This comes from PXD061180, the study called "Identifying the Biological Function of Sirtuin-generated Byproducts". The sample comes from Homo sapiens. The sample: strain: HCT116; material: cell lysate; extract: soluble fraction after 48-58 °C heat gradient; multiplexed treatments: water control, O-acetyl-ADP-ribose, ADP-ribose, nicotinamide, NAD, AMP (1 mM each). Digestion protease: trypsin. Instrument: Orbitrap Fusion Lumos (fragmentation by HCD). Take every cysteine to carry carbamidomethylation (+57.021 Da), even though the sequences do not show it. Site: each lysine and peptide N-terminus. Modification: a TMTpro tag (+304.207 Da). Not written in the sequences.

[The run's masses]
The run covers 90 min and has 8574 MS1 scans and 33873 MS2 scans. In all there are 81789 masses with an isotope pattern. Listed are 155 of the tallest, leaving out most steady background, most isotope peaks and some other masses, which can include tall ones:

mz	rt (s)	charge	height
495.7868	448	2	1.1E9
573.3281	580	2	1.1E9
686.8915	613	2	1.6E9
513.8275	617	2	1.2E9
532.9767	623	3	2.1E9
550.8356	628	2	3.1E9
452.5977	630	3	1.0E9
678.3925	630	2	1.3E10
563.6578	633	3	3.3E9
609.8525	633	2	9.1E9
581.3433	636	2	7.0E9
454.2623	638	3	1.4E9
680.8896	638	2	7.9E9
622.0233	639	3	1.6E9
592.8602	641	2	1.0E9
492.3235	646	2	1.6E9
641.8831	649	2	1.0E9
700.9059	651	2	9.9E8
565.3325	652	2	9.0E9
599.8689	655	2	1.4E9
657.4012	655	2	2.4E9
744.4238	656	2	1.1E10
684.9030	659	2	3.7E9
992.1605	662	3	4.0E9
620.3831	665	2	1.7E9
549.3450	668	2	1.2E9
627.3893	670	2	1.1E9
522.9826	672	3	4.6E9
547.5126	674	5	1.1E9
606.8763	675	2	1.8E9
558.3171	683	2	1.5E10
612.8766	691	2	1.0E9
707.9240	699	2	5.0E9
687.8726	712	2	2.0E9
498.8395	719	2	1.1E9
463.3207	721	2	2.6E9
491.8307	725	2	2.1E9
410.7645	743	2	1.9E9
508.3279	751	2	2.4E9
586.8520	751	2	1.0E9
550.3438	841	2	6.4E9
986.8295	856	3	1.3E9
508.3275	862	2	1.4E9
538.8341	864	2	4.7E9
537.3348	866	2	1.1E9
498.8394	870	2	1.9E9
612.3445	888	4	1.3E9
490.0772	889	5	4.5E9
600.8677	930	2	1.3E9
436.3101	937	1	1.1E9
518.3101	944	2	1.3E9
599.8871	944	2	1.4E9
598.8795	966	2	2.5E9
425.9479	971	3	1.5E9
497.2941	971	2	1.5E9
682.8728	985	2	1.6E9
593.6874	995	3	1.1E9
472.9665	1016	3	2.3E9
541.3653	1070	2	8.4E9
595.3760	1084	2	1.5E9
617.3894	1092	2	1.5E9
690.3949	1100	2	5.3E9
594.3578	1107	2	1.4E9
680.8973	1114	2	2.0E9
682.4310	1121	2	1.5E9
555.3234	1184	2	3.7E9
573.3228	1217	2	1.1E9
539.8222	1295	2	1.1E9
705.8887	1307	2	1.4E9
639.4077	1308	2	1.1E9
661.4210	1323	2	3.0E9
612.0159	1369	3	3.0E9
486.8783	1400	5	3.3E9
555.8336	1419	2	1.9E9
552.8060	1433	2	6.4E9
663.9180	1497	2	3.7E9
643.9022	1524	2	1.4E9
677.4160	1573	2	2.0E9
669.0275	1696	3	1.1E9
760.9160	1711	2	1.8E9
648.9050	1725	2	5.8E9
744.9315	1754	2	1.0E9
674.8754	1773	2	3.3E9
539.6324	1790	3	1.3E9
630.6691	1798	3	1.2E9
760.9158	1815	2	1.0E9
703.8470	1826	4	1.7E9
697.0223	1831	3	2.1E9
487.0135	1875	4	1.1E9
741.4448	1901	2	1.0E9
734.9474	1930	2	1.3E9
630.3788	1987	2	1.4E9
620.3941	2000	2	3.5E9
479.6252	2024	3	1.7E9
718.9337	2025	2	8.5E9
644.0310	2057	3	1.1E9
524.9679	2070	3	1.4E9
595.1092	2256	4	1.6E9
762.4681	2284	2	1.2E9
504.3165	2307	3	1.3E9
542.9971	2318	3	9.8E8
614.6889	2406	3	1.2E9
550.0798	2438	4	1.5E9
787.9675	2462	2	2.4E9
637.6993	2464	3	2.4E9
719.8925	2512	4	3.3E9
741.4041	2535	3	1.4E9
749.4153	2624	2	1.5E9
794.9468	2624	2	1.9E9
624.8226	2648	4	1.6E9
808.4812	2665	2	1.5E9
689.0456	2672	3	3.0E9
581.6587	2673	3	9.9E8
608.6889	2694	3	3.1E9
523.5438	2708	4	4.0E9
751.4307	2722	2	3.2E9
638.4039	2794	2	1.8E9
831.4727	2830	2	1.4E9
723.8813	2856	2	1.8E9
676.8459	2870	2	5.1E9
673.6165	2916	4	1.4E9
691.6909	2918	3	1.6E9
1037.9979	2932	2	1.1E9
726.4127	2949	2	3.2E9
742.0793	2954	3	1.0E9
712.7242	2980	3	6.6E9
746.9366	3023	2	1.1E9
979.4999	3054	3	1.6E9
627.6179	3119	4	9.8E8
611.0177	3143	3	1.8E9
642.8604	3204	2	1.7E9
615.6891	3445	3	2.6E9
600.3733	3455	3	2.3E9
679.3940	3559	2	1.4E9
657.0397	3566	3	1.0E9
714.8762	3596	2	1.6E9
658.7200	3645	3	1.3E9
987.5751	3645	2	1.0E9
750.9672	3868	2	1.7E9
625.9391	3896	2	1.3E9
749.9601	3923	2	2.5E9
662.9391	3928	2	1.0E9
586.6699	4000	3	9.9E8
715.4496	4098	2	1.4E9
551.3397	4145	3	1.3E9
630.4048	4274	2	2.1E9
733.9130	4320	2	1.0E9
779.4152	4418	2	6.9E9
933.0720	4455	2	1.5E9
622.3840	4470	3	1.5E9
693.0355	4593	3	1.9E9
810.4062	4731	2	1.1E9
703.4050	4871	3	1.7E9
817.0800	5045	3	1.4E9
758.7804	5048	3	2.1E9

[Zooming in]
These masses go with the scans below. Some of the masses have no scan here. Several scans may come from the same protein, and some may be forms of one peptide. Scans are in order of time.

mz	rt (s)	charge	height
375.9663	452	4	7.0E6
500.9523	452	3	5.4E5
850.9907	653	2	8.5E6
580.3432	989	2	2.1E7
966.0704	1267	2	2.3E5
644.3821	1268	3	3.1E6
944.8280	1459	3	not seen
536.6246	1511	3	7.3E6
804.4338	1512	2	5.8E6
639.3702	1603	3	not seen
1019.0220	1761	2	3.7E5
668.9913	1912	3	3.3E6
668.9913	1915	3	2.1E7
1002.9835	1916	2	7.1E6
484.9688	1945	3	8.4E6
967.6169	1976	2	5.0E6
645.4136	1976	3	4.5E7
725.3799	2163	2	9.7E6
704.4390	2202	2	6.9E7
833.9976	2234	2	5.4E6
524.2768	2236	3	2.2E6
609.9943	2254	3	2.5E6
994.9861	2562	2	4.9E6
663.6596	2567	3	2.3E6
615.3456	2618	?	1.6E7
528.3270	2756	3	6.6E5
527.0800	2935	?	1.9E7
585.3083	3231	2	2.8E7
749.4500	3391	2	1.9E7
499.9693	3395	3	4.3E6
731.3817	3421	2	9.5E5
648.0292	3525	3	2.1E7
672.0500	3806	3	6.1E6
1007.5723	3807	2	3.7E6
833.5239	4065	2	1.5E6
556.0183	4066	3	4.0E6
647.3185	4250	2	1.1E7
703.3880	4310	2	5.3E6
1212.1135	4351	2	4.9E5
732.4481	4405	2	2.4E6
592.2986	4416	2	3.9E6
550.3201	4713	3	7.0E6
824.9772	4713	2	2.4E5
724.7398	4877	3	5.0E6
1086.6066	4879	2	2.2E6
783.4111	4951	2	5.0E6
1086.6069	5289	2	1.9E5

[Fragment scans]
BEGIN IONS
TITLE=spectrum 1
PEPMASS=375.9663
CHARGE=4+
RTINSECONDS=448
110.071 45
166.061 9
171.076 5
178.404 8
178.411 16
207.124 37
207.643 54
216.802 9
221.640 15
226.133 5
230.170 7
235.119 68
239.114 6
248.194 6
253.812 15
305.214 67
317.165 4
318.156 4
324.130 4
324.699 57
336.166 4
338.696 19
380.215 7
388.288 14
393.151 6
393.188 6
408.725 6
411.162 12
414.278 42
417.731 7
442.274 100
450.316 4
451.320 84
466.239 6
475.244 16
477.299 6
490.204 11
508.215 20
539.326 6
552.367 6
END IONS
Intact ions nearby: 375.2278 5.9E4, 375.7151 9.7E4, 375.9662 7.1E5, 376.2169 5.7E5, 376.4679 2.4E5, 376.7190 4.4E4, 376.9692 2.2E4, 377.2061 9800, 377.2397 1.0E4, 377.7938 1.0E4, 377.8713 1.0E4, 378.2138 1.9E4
Peak assignments: y1 at 451.32, y2 at 552.37, b1 at 442.27, b1 2+ at 221.64, b2 at 539.33, b3 2+ at 338.70, b3 3+ at 226.13, b5 2+ at 417.73, b6 2+ at 475.24, b6 3+ at 317.17, b4-H2O 2+ at 380.22, b5-H2O 2+ at 408.73, b6-H2O 2+ at 466.24, a1 at 414.28, internal-PH-CO at 207.12, internal-PH at 235.12, internal-HT at 239.11, internal-PHT-H2O at 318.16, internal-PHT at 336.17, internal-PHTG at 393.19, internal-HTGD at 411.16, internal-PHTGD at 508.22, imm(H) at 110.07, tag ion at 305.21
Peptide: HPHTGDTK
How sure: 0.99

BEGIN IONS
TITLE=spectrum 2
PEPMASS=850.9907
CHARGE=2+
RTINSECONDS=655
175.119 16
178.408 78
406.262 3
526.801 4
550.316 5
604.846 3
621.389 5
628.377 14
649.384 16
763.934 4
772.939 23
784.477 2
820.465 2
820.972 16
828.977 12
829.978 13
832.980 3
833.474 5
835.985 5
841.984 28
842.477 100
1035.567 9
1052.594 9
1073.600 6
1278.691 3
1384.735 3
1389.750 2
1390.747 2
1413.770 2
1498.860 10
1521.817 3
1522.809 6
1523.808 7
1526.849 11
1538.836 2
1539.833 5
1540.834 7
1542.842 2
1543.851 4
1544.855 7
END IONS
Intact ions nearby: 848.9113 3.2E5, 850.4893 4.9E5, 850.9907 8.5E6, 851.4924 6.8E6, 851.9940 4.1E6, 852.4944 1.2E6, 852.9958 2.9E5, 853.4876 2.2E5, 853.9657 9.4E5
Peak assignments: y1 at 175.12, y6 at 628.38, y7 at 784.48, y10 at 1052.59, y10 2+ at 526.80, y12 2+ at 604.85, b1 at 406.26, b3 at 550.32, b4 at 649.38, b8 at 1073.60, b12 at 1413.77, b13 at 1526.85, b13 2+ at 763.93, y10-NH3 at 1035.57, y13-NH3 at 1278.69, a4 at 621.39, a13 at 1498.86, precursor-H2O 2+ at 841.98, precursor-NH3 2+ at 842.48
Peptide: TSGVPGNRPGSVIR
How sure: 0.99

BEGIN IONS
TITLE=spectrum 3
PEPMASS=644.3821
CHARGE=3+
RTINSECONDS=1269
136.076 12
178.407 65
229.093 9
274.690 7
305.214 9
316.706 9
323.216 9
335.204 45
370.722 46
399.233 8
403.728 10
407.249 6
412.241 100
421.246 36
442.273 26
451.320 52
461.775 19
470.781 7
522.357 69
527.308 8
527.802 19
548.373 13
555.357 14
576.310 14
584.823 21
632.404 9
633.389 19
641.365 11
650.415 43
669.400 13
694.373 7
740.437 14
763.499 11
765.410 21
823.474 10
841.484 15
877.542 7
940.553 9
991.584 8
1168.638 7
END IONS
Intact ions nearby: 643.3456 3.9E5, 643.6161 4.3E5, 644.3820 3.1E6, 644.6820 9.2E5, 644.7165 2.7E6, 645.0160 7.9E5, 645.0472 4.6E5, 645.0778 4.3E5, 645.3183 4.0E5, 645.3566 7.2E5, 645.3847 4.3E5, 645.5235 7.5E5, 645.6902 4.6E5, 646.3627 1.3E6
Peak assignments: y1 at 451.32, y2 at 522.36, y3 at 650.42, y4 at 763.50, y5 at 877.54, y6 at 991.58, b1 at 442.27, b2 at 555.36, b3 at 669.40, b3 2+ at 335.20, b4 at 740.44, b4 2+ at 370.72, b5 at 841.48, b5 2+ at 421.25, b6 at 940.55, b6 2+ at 470.78, b7 2+ at 527.80, b8 at 1168.64, b8 2+ at 584.82, b9 2+ at 641.37, y3-H2O at 632.40, y3-NH3 at 633.39, b5-H2O at 823.47, b5-H2O 2+ at 412.24, b6-H2O 2+ at 461.78, b8-NH3 2+ at 576.31, internal-NN at 229.09, tag ion at 305.21
Peptide: HLNATVNNLQAK
How sure: 0.99

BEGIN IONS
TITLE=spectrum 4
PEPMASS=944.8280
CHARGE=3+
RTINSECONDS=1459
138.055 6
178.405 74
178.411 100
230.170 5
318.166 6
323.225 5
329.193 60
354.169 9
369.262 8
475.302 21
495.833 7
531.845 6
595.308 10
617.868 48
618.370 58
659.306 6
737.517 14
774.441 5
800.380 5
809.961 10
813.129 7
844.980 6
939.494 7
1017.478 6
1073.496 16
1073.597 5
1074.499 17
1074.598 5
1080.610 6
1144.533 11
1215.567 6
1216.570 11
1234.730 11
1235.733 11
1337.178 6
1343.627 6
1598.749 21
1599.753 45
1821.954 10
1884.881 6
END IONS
Peak assignments: y3 at 329.19, y13 at 1073.50, y14 at 1144.53, y15 at 1215.57, y17 at 1343.63, y20 at 1598.75, b1 at 737.52, b1 2+ at 369.26, b3 2+ at 475.30, b4 2+ at 531.85, b6 at 1234.73, b6 2+ at 617.87, b12 2+ at 844.98, b6 2+ iso1 at 618.37, y13 iso1 at 1074.50, b6 iso1 at 1235.73
Peptide: KPDLGDPGTGAAAGGGGSSGGLDGPR
How sure: 0.90

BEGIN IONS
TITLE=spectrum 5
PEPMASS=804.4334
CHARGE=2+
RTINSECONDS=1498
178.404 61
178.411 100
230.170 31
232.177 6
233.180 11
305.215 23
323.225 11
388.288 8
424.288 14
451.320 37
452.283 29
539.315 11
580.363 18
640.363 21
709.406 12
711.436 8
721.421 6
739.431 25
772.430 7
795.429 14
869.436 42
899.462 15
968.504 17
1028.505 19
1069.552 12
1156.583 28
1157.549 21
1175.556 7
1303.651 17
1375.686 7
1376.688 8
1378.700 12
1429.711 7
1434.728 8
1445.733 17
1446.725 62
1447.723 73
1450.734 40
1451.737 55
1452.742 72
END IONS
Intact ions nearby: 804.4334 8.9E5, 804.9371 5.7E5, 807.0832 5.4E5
Peak assignments: y1 at 451.32, y2 at 580.36, y3 at 709.41, y4 at 869.44, y5 at 968.50, y6 at 1069.55, y7 at 1156.58, b1 at 452.28, b2 at 539.32, b3 at 640.36, b4 at 739.43, b5 at 899.46, b6 at 1028.51, b7 at 1157.55, b4-H2O at 721.42, a1 at 424.29, a4 at 711.44, precursor-H2O 2+ at 795.43, tag ion at 305.22
Peptide: FSTVCEEK
How sure: 0.99

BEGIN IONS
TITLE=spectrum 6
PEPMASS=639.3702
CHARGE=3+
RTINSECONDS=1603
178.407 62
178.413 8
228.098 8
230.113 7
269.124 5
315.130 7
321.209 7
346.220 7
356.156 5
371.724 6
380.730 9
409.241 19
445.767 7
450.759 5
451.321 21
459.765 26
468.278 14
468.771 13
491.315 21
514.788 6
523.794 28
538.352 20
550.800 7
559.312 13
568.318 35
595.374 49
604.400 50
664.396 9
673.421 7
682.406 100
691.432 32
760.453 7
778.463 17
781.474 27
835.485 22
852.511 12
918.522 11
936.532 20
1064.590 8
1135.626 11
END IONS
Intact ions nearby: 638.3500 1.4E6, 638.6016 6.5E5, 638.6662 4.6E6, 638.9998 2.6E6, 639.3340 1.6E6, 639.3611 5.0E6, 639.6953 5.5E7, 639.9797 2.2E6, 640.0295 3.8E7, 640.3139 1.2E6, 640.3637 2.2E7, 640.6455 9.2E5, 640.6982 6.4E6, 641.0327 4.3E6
Peak assignments: y1 at 451.32, y2 at 538.35, y3 at 595.37, y4 at 682.41, y5 at 781.47, y6 at 852.51, b2 at 491.32, b3 at 604.40, b4 at 691.43, b5 at 778.46, b6 at 835.49, b7 at 936.53, b8 at 1064.59, b9 at 1135.63, y4-H2O at 664.40, b4-H2O at 673.42, b5-H2O at 760.45, b7-H2O at 918.52, internal-TQ at 230.11
Peptide: SVLSSGTQAVSGSK
How sure: 0.99

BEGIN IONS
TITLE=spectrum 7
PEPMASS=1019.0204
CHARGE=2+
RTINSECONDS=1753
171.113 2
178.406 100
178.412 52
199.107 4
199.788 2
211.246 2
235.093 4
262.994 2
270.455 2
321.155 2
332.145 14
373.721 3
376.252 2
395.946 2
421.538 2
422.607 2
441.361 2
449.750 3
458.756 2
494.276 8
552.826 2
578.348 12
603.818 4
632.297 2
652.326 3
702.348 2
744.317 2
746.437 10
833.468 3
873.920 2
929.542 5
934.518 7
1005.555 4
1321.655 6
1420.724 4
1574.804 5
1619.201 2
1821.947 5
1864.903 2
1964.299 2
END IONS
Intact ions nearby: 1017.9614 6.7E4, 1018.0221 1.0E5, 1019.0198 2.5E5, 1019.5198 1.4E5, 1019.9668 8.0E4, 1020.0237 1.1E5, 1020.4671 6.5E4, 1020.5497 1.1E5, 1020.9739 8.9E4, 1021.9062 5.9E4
Peak assignments: y2 at 235.09, y3 at 332.15, b1 at 376.25, b3 at 578.35, b5 at 746.44, b6 at 833.47, b7 at 934.52, b8 at 1005.56, b11 at 1321.66, b12 at 1420.72, b14-H2O at 1574.80
Peptide: ATTPASTANSDVATIPTD
How sure: 0.99

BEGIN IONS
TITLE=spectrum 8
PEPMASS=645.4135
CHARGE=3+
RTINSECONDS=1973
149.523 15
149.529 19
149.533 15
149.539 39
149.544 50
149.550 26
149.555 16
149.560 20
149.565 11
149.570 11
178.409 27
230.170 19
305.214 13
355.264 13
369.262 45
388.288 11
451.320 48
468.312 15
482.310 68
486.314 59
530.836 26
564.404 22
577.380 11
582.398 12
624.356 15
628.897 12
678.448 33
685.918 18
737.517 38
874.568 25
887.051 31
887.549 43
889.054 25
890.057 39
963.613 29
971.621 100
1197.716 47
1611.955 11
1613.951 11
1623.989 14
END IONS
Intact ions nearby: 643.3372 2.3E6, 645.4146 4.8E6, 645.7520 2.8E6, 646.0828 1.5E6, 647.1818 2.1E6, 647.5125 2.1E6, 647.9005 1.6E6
Peak assignments: y1 at 451.32, y2 at 564.40, y3 at 678.45, y5 at 874.57, y6 at 971.62, y6 2+ at 486.31, y8 at 1197.72, b1 at 737.52, b1 2+ at 369.26, b3 at 963.61, b3 2+ at 482.31, b4 2+ at 530.84, b6 2+ at 628.90, b7 2+ at 685.92, tag ion at 305.21
Peptide: KPEPPVNLK
How sure: 0.99

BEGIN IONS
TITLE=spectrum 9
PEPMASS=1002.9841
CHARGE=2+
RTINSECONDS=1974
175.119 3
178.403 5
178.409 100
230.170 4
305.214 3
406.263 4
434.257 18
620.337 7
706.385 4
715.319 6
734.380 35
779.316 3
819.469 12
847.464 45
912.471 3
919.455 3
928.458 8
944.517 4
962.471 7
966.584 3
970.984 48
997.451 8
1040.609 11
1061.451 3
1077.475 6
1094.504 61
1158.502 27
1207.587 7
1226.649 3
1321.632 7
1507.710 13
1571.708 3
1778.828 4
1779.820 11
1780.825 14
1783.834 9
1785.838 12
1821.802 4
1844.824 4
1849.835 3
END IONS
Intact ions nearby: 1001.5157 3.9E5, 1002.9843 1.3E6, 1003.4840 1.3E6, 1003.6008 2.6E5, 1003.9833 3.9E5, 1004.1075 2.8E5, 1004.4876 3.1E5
Peak assignments: y1 at 175.12, y6 at 779.32, y9 at 1061.45, y10 at 1158.50, y13 at 1571.71, b1 at 434.26, b2 at 620.34, b3 at 734.38, b4 at 847.46, b5 at 944.52, b8 at 1226.65, y6-CH4SO at 715.32, y9-CH4SO at 997.45, y10-CH4SO at 1094.50, y11-CH4SO at 1207.59, y12-CH4SO at 1321.63, y13-CH4SO at 1507.71, a1 at 406.26, a3 at 706.39, a4 at 819.47, precursor-CH4SO 2+ at 970.98, tag ion at 305.21
Peptide: EWNLPPNAPACM[Oxidation]ER
How sure: 0.99

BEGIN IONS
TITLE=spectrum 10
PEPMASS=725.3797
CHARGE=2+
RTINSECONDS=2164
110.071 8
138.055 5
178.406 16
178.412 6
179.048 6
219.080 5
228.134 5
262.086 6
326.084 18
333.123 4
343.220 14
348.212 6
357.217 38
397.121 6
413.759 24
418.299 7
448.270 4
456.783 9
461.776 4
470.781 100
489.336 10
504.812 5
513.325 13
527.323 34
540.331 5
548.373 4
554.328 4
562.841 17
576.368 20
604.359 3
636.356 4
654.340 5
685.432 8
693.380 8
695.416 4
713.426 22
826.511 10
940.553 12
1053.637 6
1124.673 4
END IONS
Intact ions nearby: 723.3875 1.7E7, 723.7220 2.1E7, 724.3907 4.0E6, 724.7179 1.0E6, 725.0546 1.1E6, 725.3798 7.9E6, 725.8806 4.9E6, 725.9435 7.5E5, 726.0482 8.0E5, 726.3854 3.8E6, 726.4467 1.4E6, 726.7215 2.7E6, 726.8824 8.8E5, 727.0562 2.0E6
Peak assignments: y1 at 179.05, y2 at 326.08, y3 at 397.12, b1 at 418.30, b2 at 489.34, b3 at 576.37, b4 at 713.43, b5 at 826.51, b5 2+ at 413.76, b6 at 940.55, b6 2+ at 470.78, b7 at 1053.64, b7 2+ at 527.32, b8 at 1124.67, b8 2+ at 562.84, b9 2+ at 636.36, y2-CH4SO at 262.09, y3-CH4SO at 333.12, b4-H2O at 695.42, b6-H2O 2+ at 461.78, b8-NH3 2+ at 554.33, a3 at 548.37, a4 at 685.43, precursor-CH4SO 2+ at 693.38, internal-AM[Oxidation] at 219.08, internal-LN at 228.13, imm(H) at 110.07
Peptide: LASHLNLAM[Oxidation]C
How sure: 0.99

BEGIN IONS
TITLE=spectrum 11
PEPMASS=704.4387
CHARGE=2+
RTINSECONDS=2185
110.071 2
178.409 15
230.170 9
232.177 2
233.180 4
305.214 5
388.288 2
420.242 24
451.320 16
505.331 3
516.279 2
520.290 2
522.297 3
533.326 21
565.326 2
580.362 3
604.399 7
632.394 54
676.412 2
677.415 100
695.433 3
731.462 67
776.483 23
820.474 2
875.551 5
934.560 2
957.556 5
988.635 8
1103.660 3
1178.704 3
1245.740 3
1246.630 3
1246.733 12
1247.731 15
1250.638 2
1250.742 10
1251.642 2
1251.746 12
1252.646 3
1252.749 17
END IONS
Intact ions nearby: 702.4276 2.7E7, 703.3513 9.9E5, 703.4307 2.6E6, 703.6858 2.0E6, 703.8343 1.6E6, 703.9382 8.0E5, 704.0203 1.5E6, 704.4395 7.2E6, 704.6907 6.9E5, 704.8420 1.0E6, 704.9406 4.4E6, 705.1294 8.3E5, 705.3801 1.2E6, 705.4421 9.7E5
Peak assignments: y1 at 451.32, y2 at 580.36, y3 at 677.42, y4 at 776.48, y5 at 875.55, y6 at 988.64, b1 at 420.24, b2 at 533.33, b3 at 632.39, b4 at 731.46, b6 at 957.56, a2 at 505.33, a3 at 604.40, precursor-H2O 2+ at 695.43, tag ion at 305.21
Peptide: DLVVPEK
How sure: 0.99

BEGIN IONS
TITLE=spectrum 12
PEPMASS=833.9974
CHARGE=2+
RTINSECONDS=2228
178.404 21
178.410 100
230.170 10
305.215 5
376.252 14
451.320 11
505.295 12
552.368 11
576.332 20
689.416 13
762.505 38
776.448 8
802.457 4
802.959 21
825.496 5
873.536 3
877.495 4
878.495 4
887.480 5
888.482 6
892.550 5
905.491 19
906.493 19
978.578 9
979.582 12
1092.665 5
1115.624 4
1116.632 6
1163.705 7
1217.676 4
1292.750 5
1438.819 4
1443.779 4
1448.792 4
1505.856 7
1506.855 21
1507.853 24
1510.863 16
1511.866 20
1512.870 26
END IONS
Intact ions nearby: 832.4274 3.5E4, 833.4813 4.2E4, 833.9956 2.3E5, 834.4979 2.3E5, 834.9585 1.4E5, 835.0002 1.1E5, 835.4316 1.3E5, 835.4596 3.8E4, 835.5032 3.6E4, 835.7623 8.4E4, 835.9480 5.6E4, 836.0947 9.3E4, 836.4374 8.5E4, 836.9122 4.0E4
Peak assignments: y1 at 451.32, y2 at 552.37, y4 at 762.51, y6 at 978.58, b1 at 376.25, b2 at 505.30, b3 at 576.33, b4 at 689.42, b5 at 776.45, b6 at 905.49, b8 at 1115.62, y5-H2O at 873.54, b6-H2O at 887.48, a6 at 877.50, tag ion at 305.22, a6 iso1 at 878.50, b6 iso1 at 906.49
Peptide: AEALSEPLTK
How sure: 0.99

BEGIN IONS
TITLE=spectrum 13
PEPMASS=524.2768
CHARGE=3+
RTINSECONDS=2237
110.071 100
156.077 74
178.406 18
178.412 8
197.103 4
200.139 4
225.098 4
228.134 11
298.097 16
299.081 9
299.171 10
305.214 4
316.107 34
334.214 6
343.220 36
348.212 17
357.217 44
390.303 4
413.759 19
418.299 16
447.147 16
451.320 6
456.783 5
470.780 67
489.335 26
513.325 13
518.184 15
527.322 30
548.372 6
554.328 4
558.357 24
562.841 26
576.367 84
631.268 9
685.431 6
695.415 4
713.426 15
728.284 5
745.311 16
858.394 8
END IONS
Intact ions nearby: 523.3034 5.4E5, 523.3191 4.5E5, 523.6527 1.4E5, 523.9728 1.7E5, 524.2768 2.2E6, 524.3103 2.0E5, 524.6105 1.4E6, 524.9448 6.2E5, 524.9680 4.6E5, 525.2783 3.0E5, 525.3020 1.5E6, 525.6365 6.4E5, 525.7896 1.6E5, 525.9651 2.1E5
Relative to scan 10, the neutral mass is about 121.06 Da heavier. The peaks in common include that scan's b1, b2, b3, b4, b5 2+, b6 2+, b7 2+ and b8 2+. Shifted by that mass: scan 10's y2 to 447.15 (y3 here), y3 to 518.18 (y4 here).
Peak assignments: y1 at 156.08, y2 at 316.11, y3 at 447.15, y4 at 518.18, y5 at 631.27, y6 at 745.31, y7 at 858.39, b1 at 418.30, b2 at 489.34, b3 at 576.37, b4 at 713.43, b4 2+ at 357.22, b5 2+ at 413.76, b6 2+ at 470.78, b7 2+ at 527.32, b8 2+ at 562.84, y2-H2O at 298.10, y6-NH3 at 728.28, b3-H2O at 558.36, b4-H2O at 695.42, b4-H2O 2+ at 348.21, b8-NH3 2+ at 554.33, a1 at 390.30, a3 at 548.37, a4 at 685.43, internal-SH-CO at 197.10, internal-LN-CO at 200.14, internal-SH at 225.10, internal-LN at 228.13, internal-NLA at 299.17, imm(H) at 110.07, tag ion at 305.21
Peptide: LASHLNLAMCH
How sure: 0.99

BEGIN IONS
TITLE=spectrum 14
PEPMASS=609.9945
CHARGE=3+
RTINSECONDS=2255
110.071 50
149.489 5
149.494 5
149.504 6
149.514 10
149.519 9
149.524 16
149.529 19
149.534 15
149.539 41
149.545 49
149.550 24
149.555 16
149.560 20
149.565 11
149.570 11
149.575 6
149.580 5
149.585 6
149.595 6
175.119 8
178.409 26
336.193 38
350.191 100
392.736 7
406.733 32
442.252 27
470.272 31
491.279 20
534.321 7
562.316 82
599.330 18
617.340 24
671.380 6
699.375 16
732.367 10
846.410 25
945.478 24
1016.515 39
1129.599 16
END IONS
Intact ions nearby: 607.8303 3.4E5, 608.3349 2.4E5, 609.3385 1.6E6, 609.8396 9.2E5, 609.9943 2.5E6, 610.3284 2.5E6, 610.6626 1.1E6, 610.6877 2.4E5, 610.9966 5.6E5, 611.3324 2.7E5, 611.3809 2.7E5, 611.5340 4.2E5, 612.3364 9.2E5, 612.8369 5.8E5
Peak assignments: y1 at 175.12, y4 at 470.27, y5 at 617.34, y6 at 732.37, y7 at 846.41, y8 at 945.48, y9 at 1016.52, y10 at 1129.60, b2 at 491.28, b3 at 562.32, b4 at 699.38, b4 2+ at 350.19, b5 2+ at 406.73, b6 2+ at 442.25, y5-H2O at 599.33, a3 at 534.32, a4 at 671.38, imm(H) at 110.07
Peptide: GEAHLAVNDFE[Dehydrated]LAR
How sure: 0.85
Next best: other (0.15)

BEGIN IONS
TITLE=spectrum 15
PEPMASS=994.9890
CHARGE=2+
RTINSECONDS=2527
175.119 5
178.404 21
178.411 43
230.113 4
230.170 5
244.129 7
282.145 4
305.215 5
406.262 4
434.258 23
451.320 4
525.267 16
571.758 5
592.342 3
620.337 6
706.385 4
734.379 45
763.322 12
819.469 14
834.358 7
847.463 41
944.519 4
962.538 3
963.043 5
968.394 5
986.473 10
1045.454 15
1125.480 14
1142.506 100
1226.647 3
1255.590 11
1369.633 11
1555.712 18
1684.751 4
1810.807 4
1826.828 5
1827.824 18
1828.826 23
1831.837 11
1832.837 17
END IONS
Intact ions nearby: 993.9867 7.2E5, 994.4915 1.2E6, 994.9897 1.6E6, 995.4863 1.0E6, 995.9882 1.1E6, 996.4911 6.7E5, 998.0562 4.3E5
Against scan 9, the neutral mass is about 15.99 Da lighter. Shared peaks include that scan's b1, b2, b3, b4, b5, b8 and y1. Shifted by that mass: scan 9's y6 to 763.32, y9 to 1045.45, y10 to 1142.51, y13 to 1555.71.
Peak assignments: y1 at 175.12, y6 at 763.32, y7 at 834.36, y9 at 1045.45, y10 at 1142.51, y10 2+ at 571.76, y11 at 1255.59, y12 at 1369.63, y13 at 1555.71, b1 at 434.26, b2 at 620.34, b3 at 734.38, b4 at 847.46, b5 at 944.52, b8 at 1226.65, y10-NH3 at 1125.48, a1 at 406.26, a2 at 592.34, a3 at 706.39, a4 at 819.47, precursor-NH3 2+ at 986.47, tag ion at 305.22
Peptide: EWNLPPNAPACMER
How sure: 0.99

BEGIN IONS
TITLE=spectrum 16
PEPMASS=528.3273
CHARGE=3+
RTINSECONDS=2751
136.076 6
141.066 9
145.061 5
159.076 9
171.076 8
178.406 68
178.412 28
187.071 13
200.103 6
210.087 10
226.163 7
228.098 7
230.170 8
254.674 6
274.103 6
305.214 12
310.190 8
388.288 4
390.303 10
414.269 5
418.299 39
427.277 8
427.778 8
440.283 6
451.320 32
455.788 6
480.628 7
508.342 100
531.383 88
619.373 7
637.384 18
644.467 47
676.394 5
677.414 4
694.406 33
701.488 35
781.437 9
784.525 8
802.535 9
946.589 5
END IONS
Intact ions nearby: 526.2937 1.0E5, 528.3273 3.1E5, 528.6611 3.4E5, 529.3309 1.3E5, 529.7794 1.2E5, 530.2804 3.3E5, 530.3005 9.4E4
Peak assignments: y1 at 451.32, y1 2+ at 226.16, y2 at 508.34, y2 2+ at 254.67, y3 at 637.38, y4 at 694.41, y5 at 781.44, b1 at 418.30, b2 at 531.38, b3 at 644.47, b4 at 701.49, b5 at 802.54, b7 at 946.59, y3-H2O at 619.37, y3-H2O 2+ at 310.19, y4-H2O at 676.39, b5-H2O at 784.53, a1 at 390.30, internal-GT-H2O at 141.07, internal-SG at 145.06, internal-GT at 159.08, internal-GE at 187.07, internal-SGE at 274.10, tag ion at 305.21
Peptide: LLLGTSGEGK
How sure: 0.99

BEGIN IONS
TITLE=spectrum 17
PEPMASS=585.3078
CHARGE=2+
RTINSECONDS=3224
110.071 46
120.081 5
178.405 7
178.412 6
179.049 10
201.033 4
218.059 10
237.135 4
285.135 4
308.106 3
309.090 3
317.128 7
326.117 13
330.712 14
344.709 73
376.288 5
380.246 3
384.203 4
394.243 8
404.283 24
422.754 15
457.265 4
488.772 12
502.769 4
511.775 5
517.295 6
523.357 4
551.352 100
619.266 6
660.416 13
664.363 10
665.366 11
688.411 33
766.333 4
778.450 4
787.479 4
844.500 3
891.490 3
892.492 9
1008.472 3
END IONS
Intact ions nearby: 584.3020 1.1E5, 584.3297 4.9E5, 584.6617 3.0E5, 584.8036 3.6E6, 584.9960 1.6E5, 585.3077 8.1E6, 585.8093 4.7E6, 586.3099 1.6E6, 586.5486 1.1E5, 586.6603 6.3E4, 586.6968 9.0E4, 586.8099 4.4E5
Peak assignments: y2 at 326.12, y5 at 619.27, y6 at 766.33, b1 at 404.28, b2 at 551.35, b3 at 688.41, b4 at 787.48, b4 2+ at 394.24, b5 at 844.50, b5 2+ at 422.75, b6 2+ at 502.77, y2-H2O at 308.11, a1 at 376.29, a2 at 523.36, a3 at 660.42, internal-GC at 218.06, internal-HV at 237.14, internal-FH at 285.14, internal-VGC at 317.13, internal-FHV at 384.20, imm(H) at 110.07, imm(F) at 120.08
Peptide: VFHVGCF
How sure: 0.99

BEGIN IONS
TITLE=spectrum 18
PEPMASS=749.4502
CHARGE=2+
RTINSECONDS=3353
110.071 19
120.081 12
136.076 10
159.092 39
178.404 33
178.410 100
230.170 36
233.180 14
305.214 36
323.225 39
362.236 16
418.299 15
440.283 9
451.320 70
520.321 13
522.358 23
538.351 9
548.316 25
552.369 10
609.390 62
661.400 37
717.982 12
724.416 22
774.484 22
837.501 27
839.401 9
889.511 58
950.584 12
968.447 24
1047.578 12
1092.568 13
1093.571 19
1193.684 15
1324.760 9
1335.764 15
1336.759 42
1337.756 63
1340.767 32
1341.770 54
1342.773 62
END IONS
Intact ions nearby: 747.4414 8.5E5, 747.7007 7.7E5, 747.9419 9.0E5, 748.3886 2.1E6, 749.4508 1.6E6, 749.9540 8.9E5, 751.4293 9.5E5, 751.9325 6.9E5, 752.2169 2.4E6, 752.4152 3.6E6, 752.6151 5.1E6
Peak assignments: y1 at 451.32, y2 at 552.37, y3 at 609.39, y4 at 724.42, y5 at 837.50, y6 at 950.58, b1 at 362.24, b2 at 548.32, b3 at 661.40, b4 at 774.48, b5 at 889.51, b7 at 1047.58, a2 at 520.32, imm(W) at 159.09, tag ion at 305.21
Peptide: GWLLDGTK
How sure: 0.99

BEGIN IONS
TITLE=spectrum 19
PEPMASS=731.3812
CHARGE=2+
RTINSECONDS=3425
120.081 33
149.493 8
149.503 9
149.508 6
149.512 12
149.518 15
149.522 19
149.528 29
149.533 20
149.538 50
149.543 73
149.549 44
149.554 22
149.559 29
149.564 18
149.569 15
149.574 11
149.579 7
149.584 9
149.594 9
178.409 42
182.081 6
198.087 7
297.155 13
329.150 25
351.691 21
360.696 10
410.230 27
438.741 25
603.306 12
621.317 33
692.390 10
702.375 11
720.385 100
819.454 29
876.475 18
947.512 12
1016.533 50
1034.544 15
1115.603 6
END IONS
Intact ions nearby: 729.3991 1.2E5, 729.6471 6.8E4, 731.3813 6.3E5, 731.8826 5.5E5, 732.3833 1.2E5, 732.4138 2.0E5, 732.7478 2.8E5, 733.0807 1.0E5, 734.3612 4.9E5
Peak assignments: y1 at 182.08, y2 at 329.15, b4 at 621.32, b5 at 720.39, b6 at 819.45, b7 at 876.48, b8 at 947.51, b9 at 1034.54, b4-H2O at 603.31, b5-H2O at 702.38, b9-H2O at 1016.53, b10-H2O at 1115.60, a5 at 692.39, imm(F) at 120.08
Peptide: DGGSVVGASVFY
How sure: 0.99

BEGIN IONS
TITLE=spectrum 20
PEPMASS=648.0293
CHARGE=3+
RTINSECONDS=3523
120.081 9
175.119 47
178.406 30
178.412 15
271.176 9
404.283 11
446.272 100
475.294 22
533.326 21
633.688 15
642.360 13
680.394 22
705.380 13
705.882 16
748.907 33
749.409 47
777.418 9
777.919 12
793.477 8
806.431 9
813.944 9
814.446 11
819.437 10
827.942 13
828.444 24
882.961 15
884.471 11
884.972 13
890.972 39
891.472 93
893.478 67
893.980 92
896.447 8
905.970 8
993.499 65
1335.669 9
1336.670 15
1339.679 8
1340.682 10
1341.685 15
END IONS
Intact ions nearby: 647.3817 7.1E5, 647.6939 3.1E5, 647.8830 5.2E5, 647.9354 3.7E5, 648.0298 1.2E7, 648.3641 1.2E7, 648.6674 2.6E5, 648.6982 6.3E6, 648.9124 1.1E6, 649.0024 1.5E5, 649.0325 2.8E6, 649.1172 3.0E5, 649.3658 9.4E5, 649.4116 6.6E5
Peak assignments: y1 at 175.12, y4 at 446.27, y8 at 896.45, y9 at 993.50, y12 2+ at 705.38, b1 at 404.28, b2 at 533.33, b3 at 680.39, b4 at 793.48, b5 2+ at 475.29, b10 2+ at 748.91, b11 2+ at 777.42, b12 2+ at 827.94, y2-NH3 at 271.18, precursor-NH3 3+ at 642.36, imm(F) at 120.08, y12 2+ iso1 at 705.88, b10 2+ iso1 at 749.41, b11 2+ iso1 at 777.92, b12 2+ iso1 at 828.44
Peptide: VEFLRPSFTDGTIR
How sure: 0.99

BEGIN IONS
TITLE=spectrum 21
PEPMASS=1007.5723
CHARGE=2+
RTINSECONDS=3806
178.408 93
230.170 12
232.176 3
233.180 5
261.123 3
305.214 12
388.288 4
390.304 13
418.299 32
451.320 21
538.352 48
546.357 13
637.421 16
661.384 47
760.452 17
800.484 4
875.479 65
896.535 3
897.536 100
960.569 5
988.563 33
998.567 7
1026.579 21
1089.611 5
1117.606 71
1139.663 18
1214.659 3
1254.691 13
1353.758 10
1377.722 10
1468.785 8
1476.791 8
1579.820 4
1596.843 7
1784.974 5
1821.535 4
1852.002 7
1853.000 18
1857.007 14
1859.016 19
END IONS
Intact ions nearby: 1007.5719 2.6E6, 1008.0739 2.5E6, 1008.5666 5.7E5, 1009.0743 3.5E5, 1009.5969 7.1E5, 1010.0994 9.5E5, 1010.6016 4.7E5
Peak assignments: y1 at 451.32, y2 at 538.35, y3 at 637.42, y4 at 800.48, y5 at 897.54, y6 at 1026.58, y7 at 1139.66, y8 at 1254.69, y9 at 1353.76, y10 at 1468.79, y11 at 1596.84, b1 at 418.30, b2 at 546.36, b3 at 661.38, b4 at 760.45, b5 at 875.48, b6 at 988.56, b7 at 1117.61, b8 at 1214.66, b9 at 1377.72, b10 at 1476.79, y11-NH3 at 1579.82, a1 at 390.30, a6 at 960.57, a7 at 1089.61, precursor-H2O 2+ at 998.57, internal-PY at 261.12, tag ion at 305.21
Peptide: LQDVDIEPYVSK
How sure: 0.99

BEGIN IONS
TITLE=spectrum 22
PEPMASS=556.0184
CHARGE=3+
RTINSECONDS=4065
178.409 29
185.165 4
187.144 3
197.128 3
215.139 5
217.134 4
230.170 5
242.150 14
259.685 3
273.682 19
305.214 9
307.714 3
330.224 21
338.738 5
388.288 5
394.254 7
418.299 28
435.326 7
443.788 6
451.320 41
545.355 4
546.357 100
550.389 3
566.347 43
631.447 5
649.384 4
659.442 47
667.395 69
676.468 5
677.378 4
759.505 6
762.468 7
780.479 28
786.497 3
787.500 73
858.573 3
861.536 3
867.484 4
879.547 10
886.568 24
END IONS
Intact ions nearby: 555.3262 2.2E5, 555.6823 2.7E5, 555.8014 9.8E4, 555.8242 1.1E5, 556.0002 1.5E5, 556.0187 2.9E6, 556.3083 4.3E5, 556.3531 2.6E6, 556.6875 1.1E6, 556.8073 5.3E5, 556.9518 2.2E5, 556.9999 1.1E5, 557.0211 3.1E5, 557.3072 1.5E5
Peak assignments: y1 at 451.32, y2 at 566.35, y3 at 667.40, y4 at 780.48, y5 at 879.55, b1 at 418.30, b2 at 546.36, b3 at 659.44, b4 at 787.50, b5 at 886.57, y3-H2O at 649.38, y4-H2O at 762.47, y5-H2O at 861.54, a3 at 631.45, a4 at 759.51, a5 at 858.57, internal-LT-CO at 187.14, internal-LT-H2O at 197.13, internal-LT at 215.14, internal-QL at 242.15, tag ion at 305.21
Peptide: LQLQVLTDK
How sure: 0.99

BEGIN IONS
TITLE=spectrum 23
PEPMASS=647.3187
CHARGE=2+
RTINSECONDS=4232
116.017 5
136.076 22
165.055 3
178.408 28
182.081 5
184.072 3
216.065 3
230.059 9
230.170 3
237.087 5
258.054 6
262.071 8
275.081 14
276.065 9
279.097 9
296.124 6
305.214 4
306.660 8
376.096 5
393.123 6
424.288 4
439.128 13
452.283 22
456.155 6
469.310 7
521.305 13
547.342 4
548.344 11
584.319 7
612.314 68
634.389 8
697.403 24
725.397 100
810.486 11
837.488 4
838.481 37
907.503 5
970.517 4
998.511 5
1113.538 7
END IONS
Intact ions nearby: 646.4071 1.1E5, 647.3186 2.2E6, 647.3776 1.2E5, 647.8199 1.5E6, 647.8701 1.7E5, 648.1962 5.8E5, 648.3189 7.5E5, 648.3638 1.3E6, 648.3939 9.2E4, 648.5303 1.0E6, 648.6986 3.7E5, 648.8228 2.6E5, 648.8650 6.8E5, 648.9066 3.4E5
Peak assignments: y1 at 182.08, y2 at 296.12, y3 at 456.16, b1 at 452.28, b2 at 612.31, b3 at 725.40, b4 at 838.48, b5 at 998.51, y2-NH3 at 279.10, y3-NH3 at 439.13, a1 at 424.29, a2 at 584.32, a3 at 697.40, a4 at 810.49, a5 at 970.52, internal-CN at 275.08, imm(Y) at 136.08, tag ion at 305.21
Peptide: FCLICNY
How sure: 0.99

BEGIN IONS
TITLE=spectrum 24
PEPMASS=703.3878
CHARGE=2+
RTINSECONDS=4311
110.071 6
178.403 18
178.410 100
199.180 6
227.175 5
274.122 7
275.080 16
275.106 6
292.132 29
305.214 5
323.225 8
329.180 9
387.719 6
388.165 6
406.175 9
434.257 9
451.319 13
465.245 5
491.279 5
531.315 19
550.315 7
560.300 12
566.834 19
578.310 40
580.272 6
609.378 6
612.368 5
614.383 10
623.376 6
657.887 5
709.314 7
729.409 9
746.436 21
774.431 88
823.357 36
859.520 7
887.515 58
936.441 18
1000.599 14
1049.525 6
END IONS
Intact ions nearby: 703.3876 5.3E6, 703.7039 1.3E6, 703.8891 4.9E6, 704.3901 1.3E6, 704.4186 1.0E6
Peak assignments: y2 at 292.13, y3 at 406.18, b1 at 434.26, b2 at 491.28, b3 at 578.31, b5 at 774.43, b6 at 887.52, b7 at 1000.60, y2-H2O at 274.12, y3-H2O at 388.17, b3-H2O at 560.30, a3 at 550.32, a5 at 746.44, a6 at 859.52, internal-LL-CO at 199.18, internal-LL at 227.18, internal-NC at 275.08, tag ion at 305.21
Peptide: EGSPVLLNCL
How sure: 0.99

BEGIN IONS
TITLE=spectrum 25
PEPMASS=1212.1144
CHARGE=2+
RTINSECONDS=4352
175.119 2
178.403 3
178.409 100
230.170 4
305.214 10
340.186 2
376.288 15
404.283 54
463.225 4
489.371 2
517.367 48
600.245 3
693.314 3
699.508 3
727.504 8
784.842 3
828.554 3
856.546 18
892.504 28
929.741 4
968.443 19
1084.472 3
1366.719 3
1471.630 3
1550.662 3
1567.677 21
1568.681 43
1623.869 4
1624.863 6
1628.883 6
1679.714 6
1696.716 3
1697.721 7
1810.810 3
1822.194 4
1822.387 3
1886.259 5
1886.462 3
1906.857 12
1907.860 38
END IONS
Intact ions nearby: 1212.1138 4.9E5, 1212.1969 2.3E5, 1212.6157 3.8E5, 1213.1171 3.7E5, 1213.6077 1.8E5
Peak assignments: y1 at 175.12, y4 at 463.23, y6 at 693.31, y8 at 968.44, y14 at 1567.68, y15 at 1696.72, y17 at 1906.86, b1 at 404.28, b2 at 517.37, b4 at 727.50, b5 at 856.55, y14-NH3 at 1550.66, a1 at 376.29, a2 at 489.37, a4 at 699.51, a5 at 828.55, internal-PLE at 340.19, internal-PGGCID at 600.25, tag ion at 305.21
Peptide: VLPLEPGGCIDFQTENSSR
How sure: 0.90

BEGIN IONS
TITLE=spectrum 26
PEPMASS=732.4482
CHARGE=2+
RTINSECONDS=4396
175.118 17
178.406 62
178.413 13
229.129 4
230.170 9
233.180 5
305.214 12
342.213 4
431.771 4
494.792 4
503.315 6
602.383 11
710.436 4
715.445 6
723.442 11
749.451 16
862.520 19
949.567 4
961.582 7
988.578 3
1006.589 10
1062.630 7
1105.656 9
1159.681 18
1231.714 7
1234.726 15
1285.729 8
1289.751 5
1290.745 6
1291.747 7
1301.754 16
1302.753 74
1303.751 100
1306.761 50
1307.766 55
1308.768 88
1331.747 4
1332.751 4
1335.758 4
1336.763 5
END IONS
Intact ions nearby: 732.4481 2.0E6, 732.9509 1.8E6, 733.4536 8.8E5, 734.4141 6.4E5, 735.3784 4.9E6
Peak assignments: y1 at 175.12, y7 at 715.45, y9 at 961.58, y10 at 1062.63, b2 at 503.32, b3 at 602.38, b4 at 749.45, b6 at 949.57, b7 at 1006.59, b8 at 1105.66, y2-NH3 at 229.13, y3-NH3 at 342.21, b7-H2O at 988.58, precursor-H2O 2+ at 723.44, tag ion at 305.21
Peptide: PTVFISGVIAR
How sure: 0.99

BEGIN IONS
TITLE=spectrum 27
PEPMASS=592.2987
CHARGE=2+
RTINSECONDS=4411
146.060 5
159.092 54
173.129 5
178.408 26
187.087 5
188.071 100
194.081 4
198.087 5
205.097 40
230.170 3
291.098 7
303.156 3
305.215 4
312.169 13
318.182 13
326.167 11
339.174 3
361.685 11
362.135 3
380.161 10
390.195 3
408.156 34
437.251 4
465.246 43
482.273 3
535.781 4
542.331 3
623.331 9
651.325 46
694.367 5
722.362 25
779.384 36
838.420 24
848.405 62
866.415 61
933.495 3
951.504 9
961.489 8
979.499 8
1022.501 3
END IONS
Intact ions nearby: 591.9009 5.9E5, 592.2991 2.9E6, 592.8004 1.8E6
Peak assignments: y1 at 205.10, y2 at 318.18, b1 at 465.25, b2 at 651.33, b3 at 722.36, b4 at 779.38, b5 at 866.42, b6 at 979.50, y1-H2O at 187.09, b5-H2O at 848.41, b6-H2O at 961.49, a1 at 437.25, a2 at 623.33, a3 at 694.37, a5 at 838.42, a6 at 951.50, imm(W) at 159.09, tag ion at 305.22
Peptide: CWAGSLW
How sure: 0.99

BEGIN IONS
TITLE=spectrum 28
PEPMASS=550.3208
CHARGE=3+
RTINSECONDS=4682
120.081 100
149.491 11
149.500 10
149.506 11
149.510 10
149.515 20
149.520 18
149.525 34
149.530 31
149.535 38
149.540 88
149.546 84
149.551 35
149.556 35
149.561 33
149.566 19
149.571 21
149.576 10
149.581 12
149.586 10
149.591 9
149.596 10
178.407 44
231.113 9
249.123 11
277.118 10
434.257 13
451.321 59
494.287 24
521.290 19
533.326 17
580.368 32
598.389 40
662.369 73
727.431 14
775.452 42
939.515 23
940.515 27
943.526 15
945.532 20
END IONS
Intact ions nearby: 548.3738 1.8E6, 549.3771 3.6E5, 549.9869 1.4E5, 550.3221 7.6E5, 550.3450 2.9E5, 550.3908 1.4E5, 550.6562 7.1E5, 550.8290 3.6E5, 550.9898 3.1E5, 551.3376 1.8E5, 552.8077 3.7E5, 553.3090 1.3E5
Peak assignments: y1 at 451.32, y2 at 598.39, y3 at 727.43, b1 at 434.26, b2 at 533.33, b3 at 662.37, b4 at 775.45, imm(F) at 120.08
Peptide: EVELFEFK
How sure: 0.99

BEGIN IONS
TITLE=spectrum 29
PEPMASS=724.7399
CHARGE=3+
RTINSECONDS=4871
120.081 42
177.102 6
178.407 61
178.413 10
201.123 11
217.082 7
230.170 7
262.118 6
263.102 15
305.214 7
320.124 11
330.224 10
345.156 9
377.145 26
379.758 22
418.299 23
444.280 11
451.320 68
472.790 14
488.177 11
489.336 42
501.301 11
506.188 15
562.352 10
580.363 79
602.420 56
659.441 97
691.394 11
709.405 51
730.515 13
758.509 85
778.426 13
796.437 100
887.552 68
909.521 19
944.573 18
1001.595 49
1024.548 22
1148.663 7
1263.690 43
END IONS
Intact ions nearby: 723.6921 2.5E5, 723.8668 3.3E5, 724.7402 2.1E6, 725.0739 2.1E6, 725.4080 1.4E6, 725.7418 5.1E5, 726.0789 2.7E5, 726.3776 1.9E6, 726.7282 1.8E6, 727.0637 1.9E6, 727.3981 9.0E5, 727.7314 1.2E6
Peak assignments: y1 at 451.32, y2 at 580.36, y3 at 709.41, y4 at 796.44, y5 at 909.52, y6 at 1024.55, b1 at 418.30, b2 at 489.34, b3 at 602.42, b4 at 659.44, b5 at 758.51, b6 at 887.55, b7 at 944.57, b8 at 1001.60, b9 at 1148.66, b10 at 1263.69, y2-H2O at 562.35, y3-H2O at 691.39, y4-H2O at 778.43, a5 at 730.52, internal-LS at 201.12, internal-SE at 217.08, internal-GGF at 262.12, internal-FD at 263.10, internal-GFD at 320.12, internal-GGFD at 377.15, imm(F) at 120.08, tag ion at 305.21
Peptide: LAIGVEGGFDLSEEK
How sure: 0.99

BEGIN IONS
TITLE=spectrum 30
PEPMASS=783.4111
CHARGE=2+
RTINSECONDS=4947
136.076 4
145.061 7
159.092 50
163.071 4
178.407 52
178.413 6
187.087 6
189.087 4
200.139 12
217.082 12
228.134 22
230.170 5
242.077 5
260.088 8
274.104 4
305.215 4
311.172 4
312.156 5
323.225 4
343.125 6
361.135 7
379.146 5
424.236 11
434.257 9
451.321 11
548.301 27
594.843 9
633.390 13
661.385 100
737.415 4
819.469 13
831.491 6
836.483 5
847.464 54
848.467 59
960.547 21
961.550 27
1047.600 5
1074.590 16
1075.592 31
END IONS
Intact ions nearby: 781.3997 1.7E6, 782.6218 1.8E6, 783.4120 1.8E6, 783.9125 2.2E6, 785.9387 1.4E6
Peak assignments: y2 at 163.07, y4 at 379.15, b1 at 434.26, b2 at 548.30, b3 at 661.39, b4 at 847.46, b5 at 960.55, b6 at 1074.59, y2-H2O at 145.06, y3-H2O at 260.09, y4-H2O at 361.14, a3 at 633.39, a4 at 819.47, internal-TD-CO at 189.09, internal-NL-CO at 200.14, internal-TD at 217.08, internal-NL at 228.13, internal-TDG at 274.10, imm(W) at 159.09, tag ion at 305.22
Peptide: ENLWLNLTDGS
How sure: 0.99

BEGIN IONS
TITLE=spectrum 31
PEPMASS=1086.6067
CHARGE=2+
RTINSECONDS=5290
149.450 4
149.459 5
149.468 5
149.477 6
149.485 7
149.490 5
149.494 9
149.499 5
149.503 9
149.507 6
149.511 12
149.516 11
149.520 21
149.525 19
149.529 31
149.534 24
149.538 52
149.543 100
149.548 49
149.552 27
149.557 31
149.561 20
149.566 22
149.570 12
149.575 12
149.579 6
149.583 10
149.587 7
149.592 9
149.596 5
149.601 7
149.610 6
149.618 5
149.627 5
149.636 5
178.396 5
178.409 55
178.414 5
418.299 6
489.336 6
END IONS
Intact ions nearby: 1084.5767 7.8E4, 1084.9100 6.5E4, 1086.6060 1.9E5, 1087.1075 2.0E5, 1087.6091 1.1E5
Peak assignments: b1 at 418.30, b2 at 489.34
Peptide: LAIGVEGGFDLSEEK
How sure: 0.60
Next best: other (0.40)

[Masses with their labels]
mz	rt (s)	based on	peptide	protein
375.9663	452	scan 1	HPHTGDTK	DAP
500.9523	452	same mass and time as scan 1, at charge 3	HPHTGDTK	DAP
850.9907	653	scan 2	TSGVPGNRPGSVIR	SPAG9
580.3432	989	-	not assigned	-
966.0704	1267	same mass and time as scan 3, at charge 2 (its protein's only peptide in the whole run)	HLNATVNNLQAK	RUFY3 (rests on one peptide)
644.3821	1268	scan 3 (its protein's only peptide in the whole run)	HLNATVNNLQAK	RUFY3 (rests on one peptide)
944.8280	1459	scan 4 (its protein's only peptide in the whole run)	KPDLGDPGTGAAAGGGGSSGGLDGPR	PAN3 (rests on one peptide)
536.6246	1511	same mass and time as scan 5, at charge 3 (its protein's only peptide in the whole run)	FSTVCEEK	WASHC3 (rests on one peptide)
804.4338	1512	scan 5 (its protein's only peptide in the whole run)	FSTVCEEK	WASHC3 (rests on one peptide)
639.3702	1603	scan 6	SVLSSGTQAVSGSK	WDR77
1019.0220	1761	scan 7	ATTPASTANSDVATIPTD	SPAG9
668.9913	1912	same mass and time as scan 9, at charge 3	EWNLPPNAPACM[Oxidation]ER	WDR77
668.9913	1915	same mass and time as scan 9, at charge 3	EWNLPPNAPACM[Oxidation]ER	WDR77
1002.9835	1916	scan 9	EWNLPPNAPACM[Oxidation]ER	WDR77
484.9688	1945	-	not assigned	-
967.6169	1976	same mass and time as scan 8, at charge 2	KPEPPVNLK	SPAG9
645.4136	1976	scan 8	KPEPPVNLK	SPAG9
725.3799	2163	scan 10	LASHLNLAM[Oxidation]C	FKBP4
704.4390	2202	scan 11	DLVVPEK	MAD2L1
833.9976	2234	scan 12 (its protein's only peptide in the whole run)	AEALSEPLTK	CAPN7 (rests on one peptide)
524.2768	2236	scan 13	LASHLNLAMCH	FKBP4
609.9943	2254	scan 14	GEAHLAVNDFE[Dehydrated]LAR	FKBP4
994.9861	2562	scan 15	EWNLPPNAPACMER	WDR77
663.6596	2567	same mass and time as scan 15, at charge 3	EWNLPPNAPACMER	WDR77
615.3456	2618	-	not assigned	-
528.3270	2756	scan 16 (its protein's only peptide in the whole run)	LLLGTSGEGK	MFHAS1 (rests on one peptide)
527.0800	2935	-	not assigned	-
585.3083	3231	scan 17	VFHVGCF	TRIP6
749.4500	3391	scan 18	GWLLDGTK	FKBP4
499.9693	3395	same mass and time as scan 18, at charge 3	GWLLDGTK	FKBP4
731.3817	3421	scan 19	DGGSVVGASVFY	SPAG9
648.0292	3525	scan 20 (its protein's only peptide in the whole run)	VEFLRPSFTDGTIR	NECTIN1 (rests on one peptide)
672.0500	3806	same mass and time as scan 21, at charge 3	LQDVDIEPYVSK	SPAG9 (or a close relative)
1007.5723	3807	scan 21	LQDVDIEPYVSK	SPAG9 (or a close relative)
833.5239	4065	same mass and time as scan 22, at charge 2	LQLQVLTDK	RFWD3
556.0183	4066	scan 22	LQLQVLTDK	RFWD3
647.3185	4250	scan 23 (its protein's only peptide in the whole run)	FCLICNY	RFC5 (or a close relative) (rests on one peptide)
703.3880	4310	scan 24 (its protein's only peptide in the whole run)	EGSPVLLNCL	STT3A (rests on one peptide)
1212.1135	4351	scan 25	VLPLEPGGCIDFQTENSSR	RFWD3
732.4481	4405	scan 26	PTVFISGVIAR	DAP
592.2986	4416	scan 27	CWAGSLW	WDR77
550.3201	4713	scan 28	EVELFEFK	FKBP4
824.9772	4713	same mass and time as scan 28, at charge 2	EVELFEFK	FKBP4
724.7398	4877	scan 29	LAIGVEGGFDLSEEK	USP5
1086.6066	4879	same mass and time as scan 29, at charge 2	LAIGVEGGFDLSEEK	USP5
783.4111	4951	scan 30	ENLWLNLTDGS	USP5 (or a close relative)
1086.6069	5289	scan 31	LAIGVEGGFDLSEEK (uncertain)	USP5, if the peptide is right

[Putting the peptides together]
- Scans 1 and 26: 2 peptides of Death-associated protein 1 (DAP, P51397). These scans cover residues 30-37 and 55-65 of its 102 residues.
- Scans 2, 7, 8, 19 and 21: 5 peptides of C-Jun-amino-terminal kinase-interacting protein 4 (SPAG9, O60271). These scans cover residues 274-291, 569-577, 702-713, 1123-1134 and 1178-1191 of its 1321 residues. 1 of the peptides could also come from a close relative.
- Scans 6, 9, 15 and 27: 3 peptides of Methylosome protein WDR77 (WDR77, Q9BQA1). These scans cover residues 16-29, 53-59 and 132-145 of its 342 residues.
- Scans 10, 13, 14, 18 and 28: 5 peptides of Peptidyl-prolyl cis-trans isomerase FKBP4 (FKBP4, Q02790). These scans cover residues 59-66, 131-138, 319-329 and 360-373 of its 459 residues.
- Scans 22 and 25: 2 peptides of E3 ubiquitin-protein ligase RFWD3 (RFWD3, Q6PCD5). These scans cover residues 381-389 and 630-648 of its 774 residues.
- Scans 29 and 30: 2 peptides of Ubiquitin carboxyl-terminal hydrolase 5 (USP5, P45974). These scans cover residues 99-113 and 206-216 of its 858 residues. 1 of the peptides could also come from a close relative. Scan 31 may belong here too.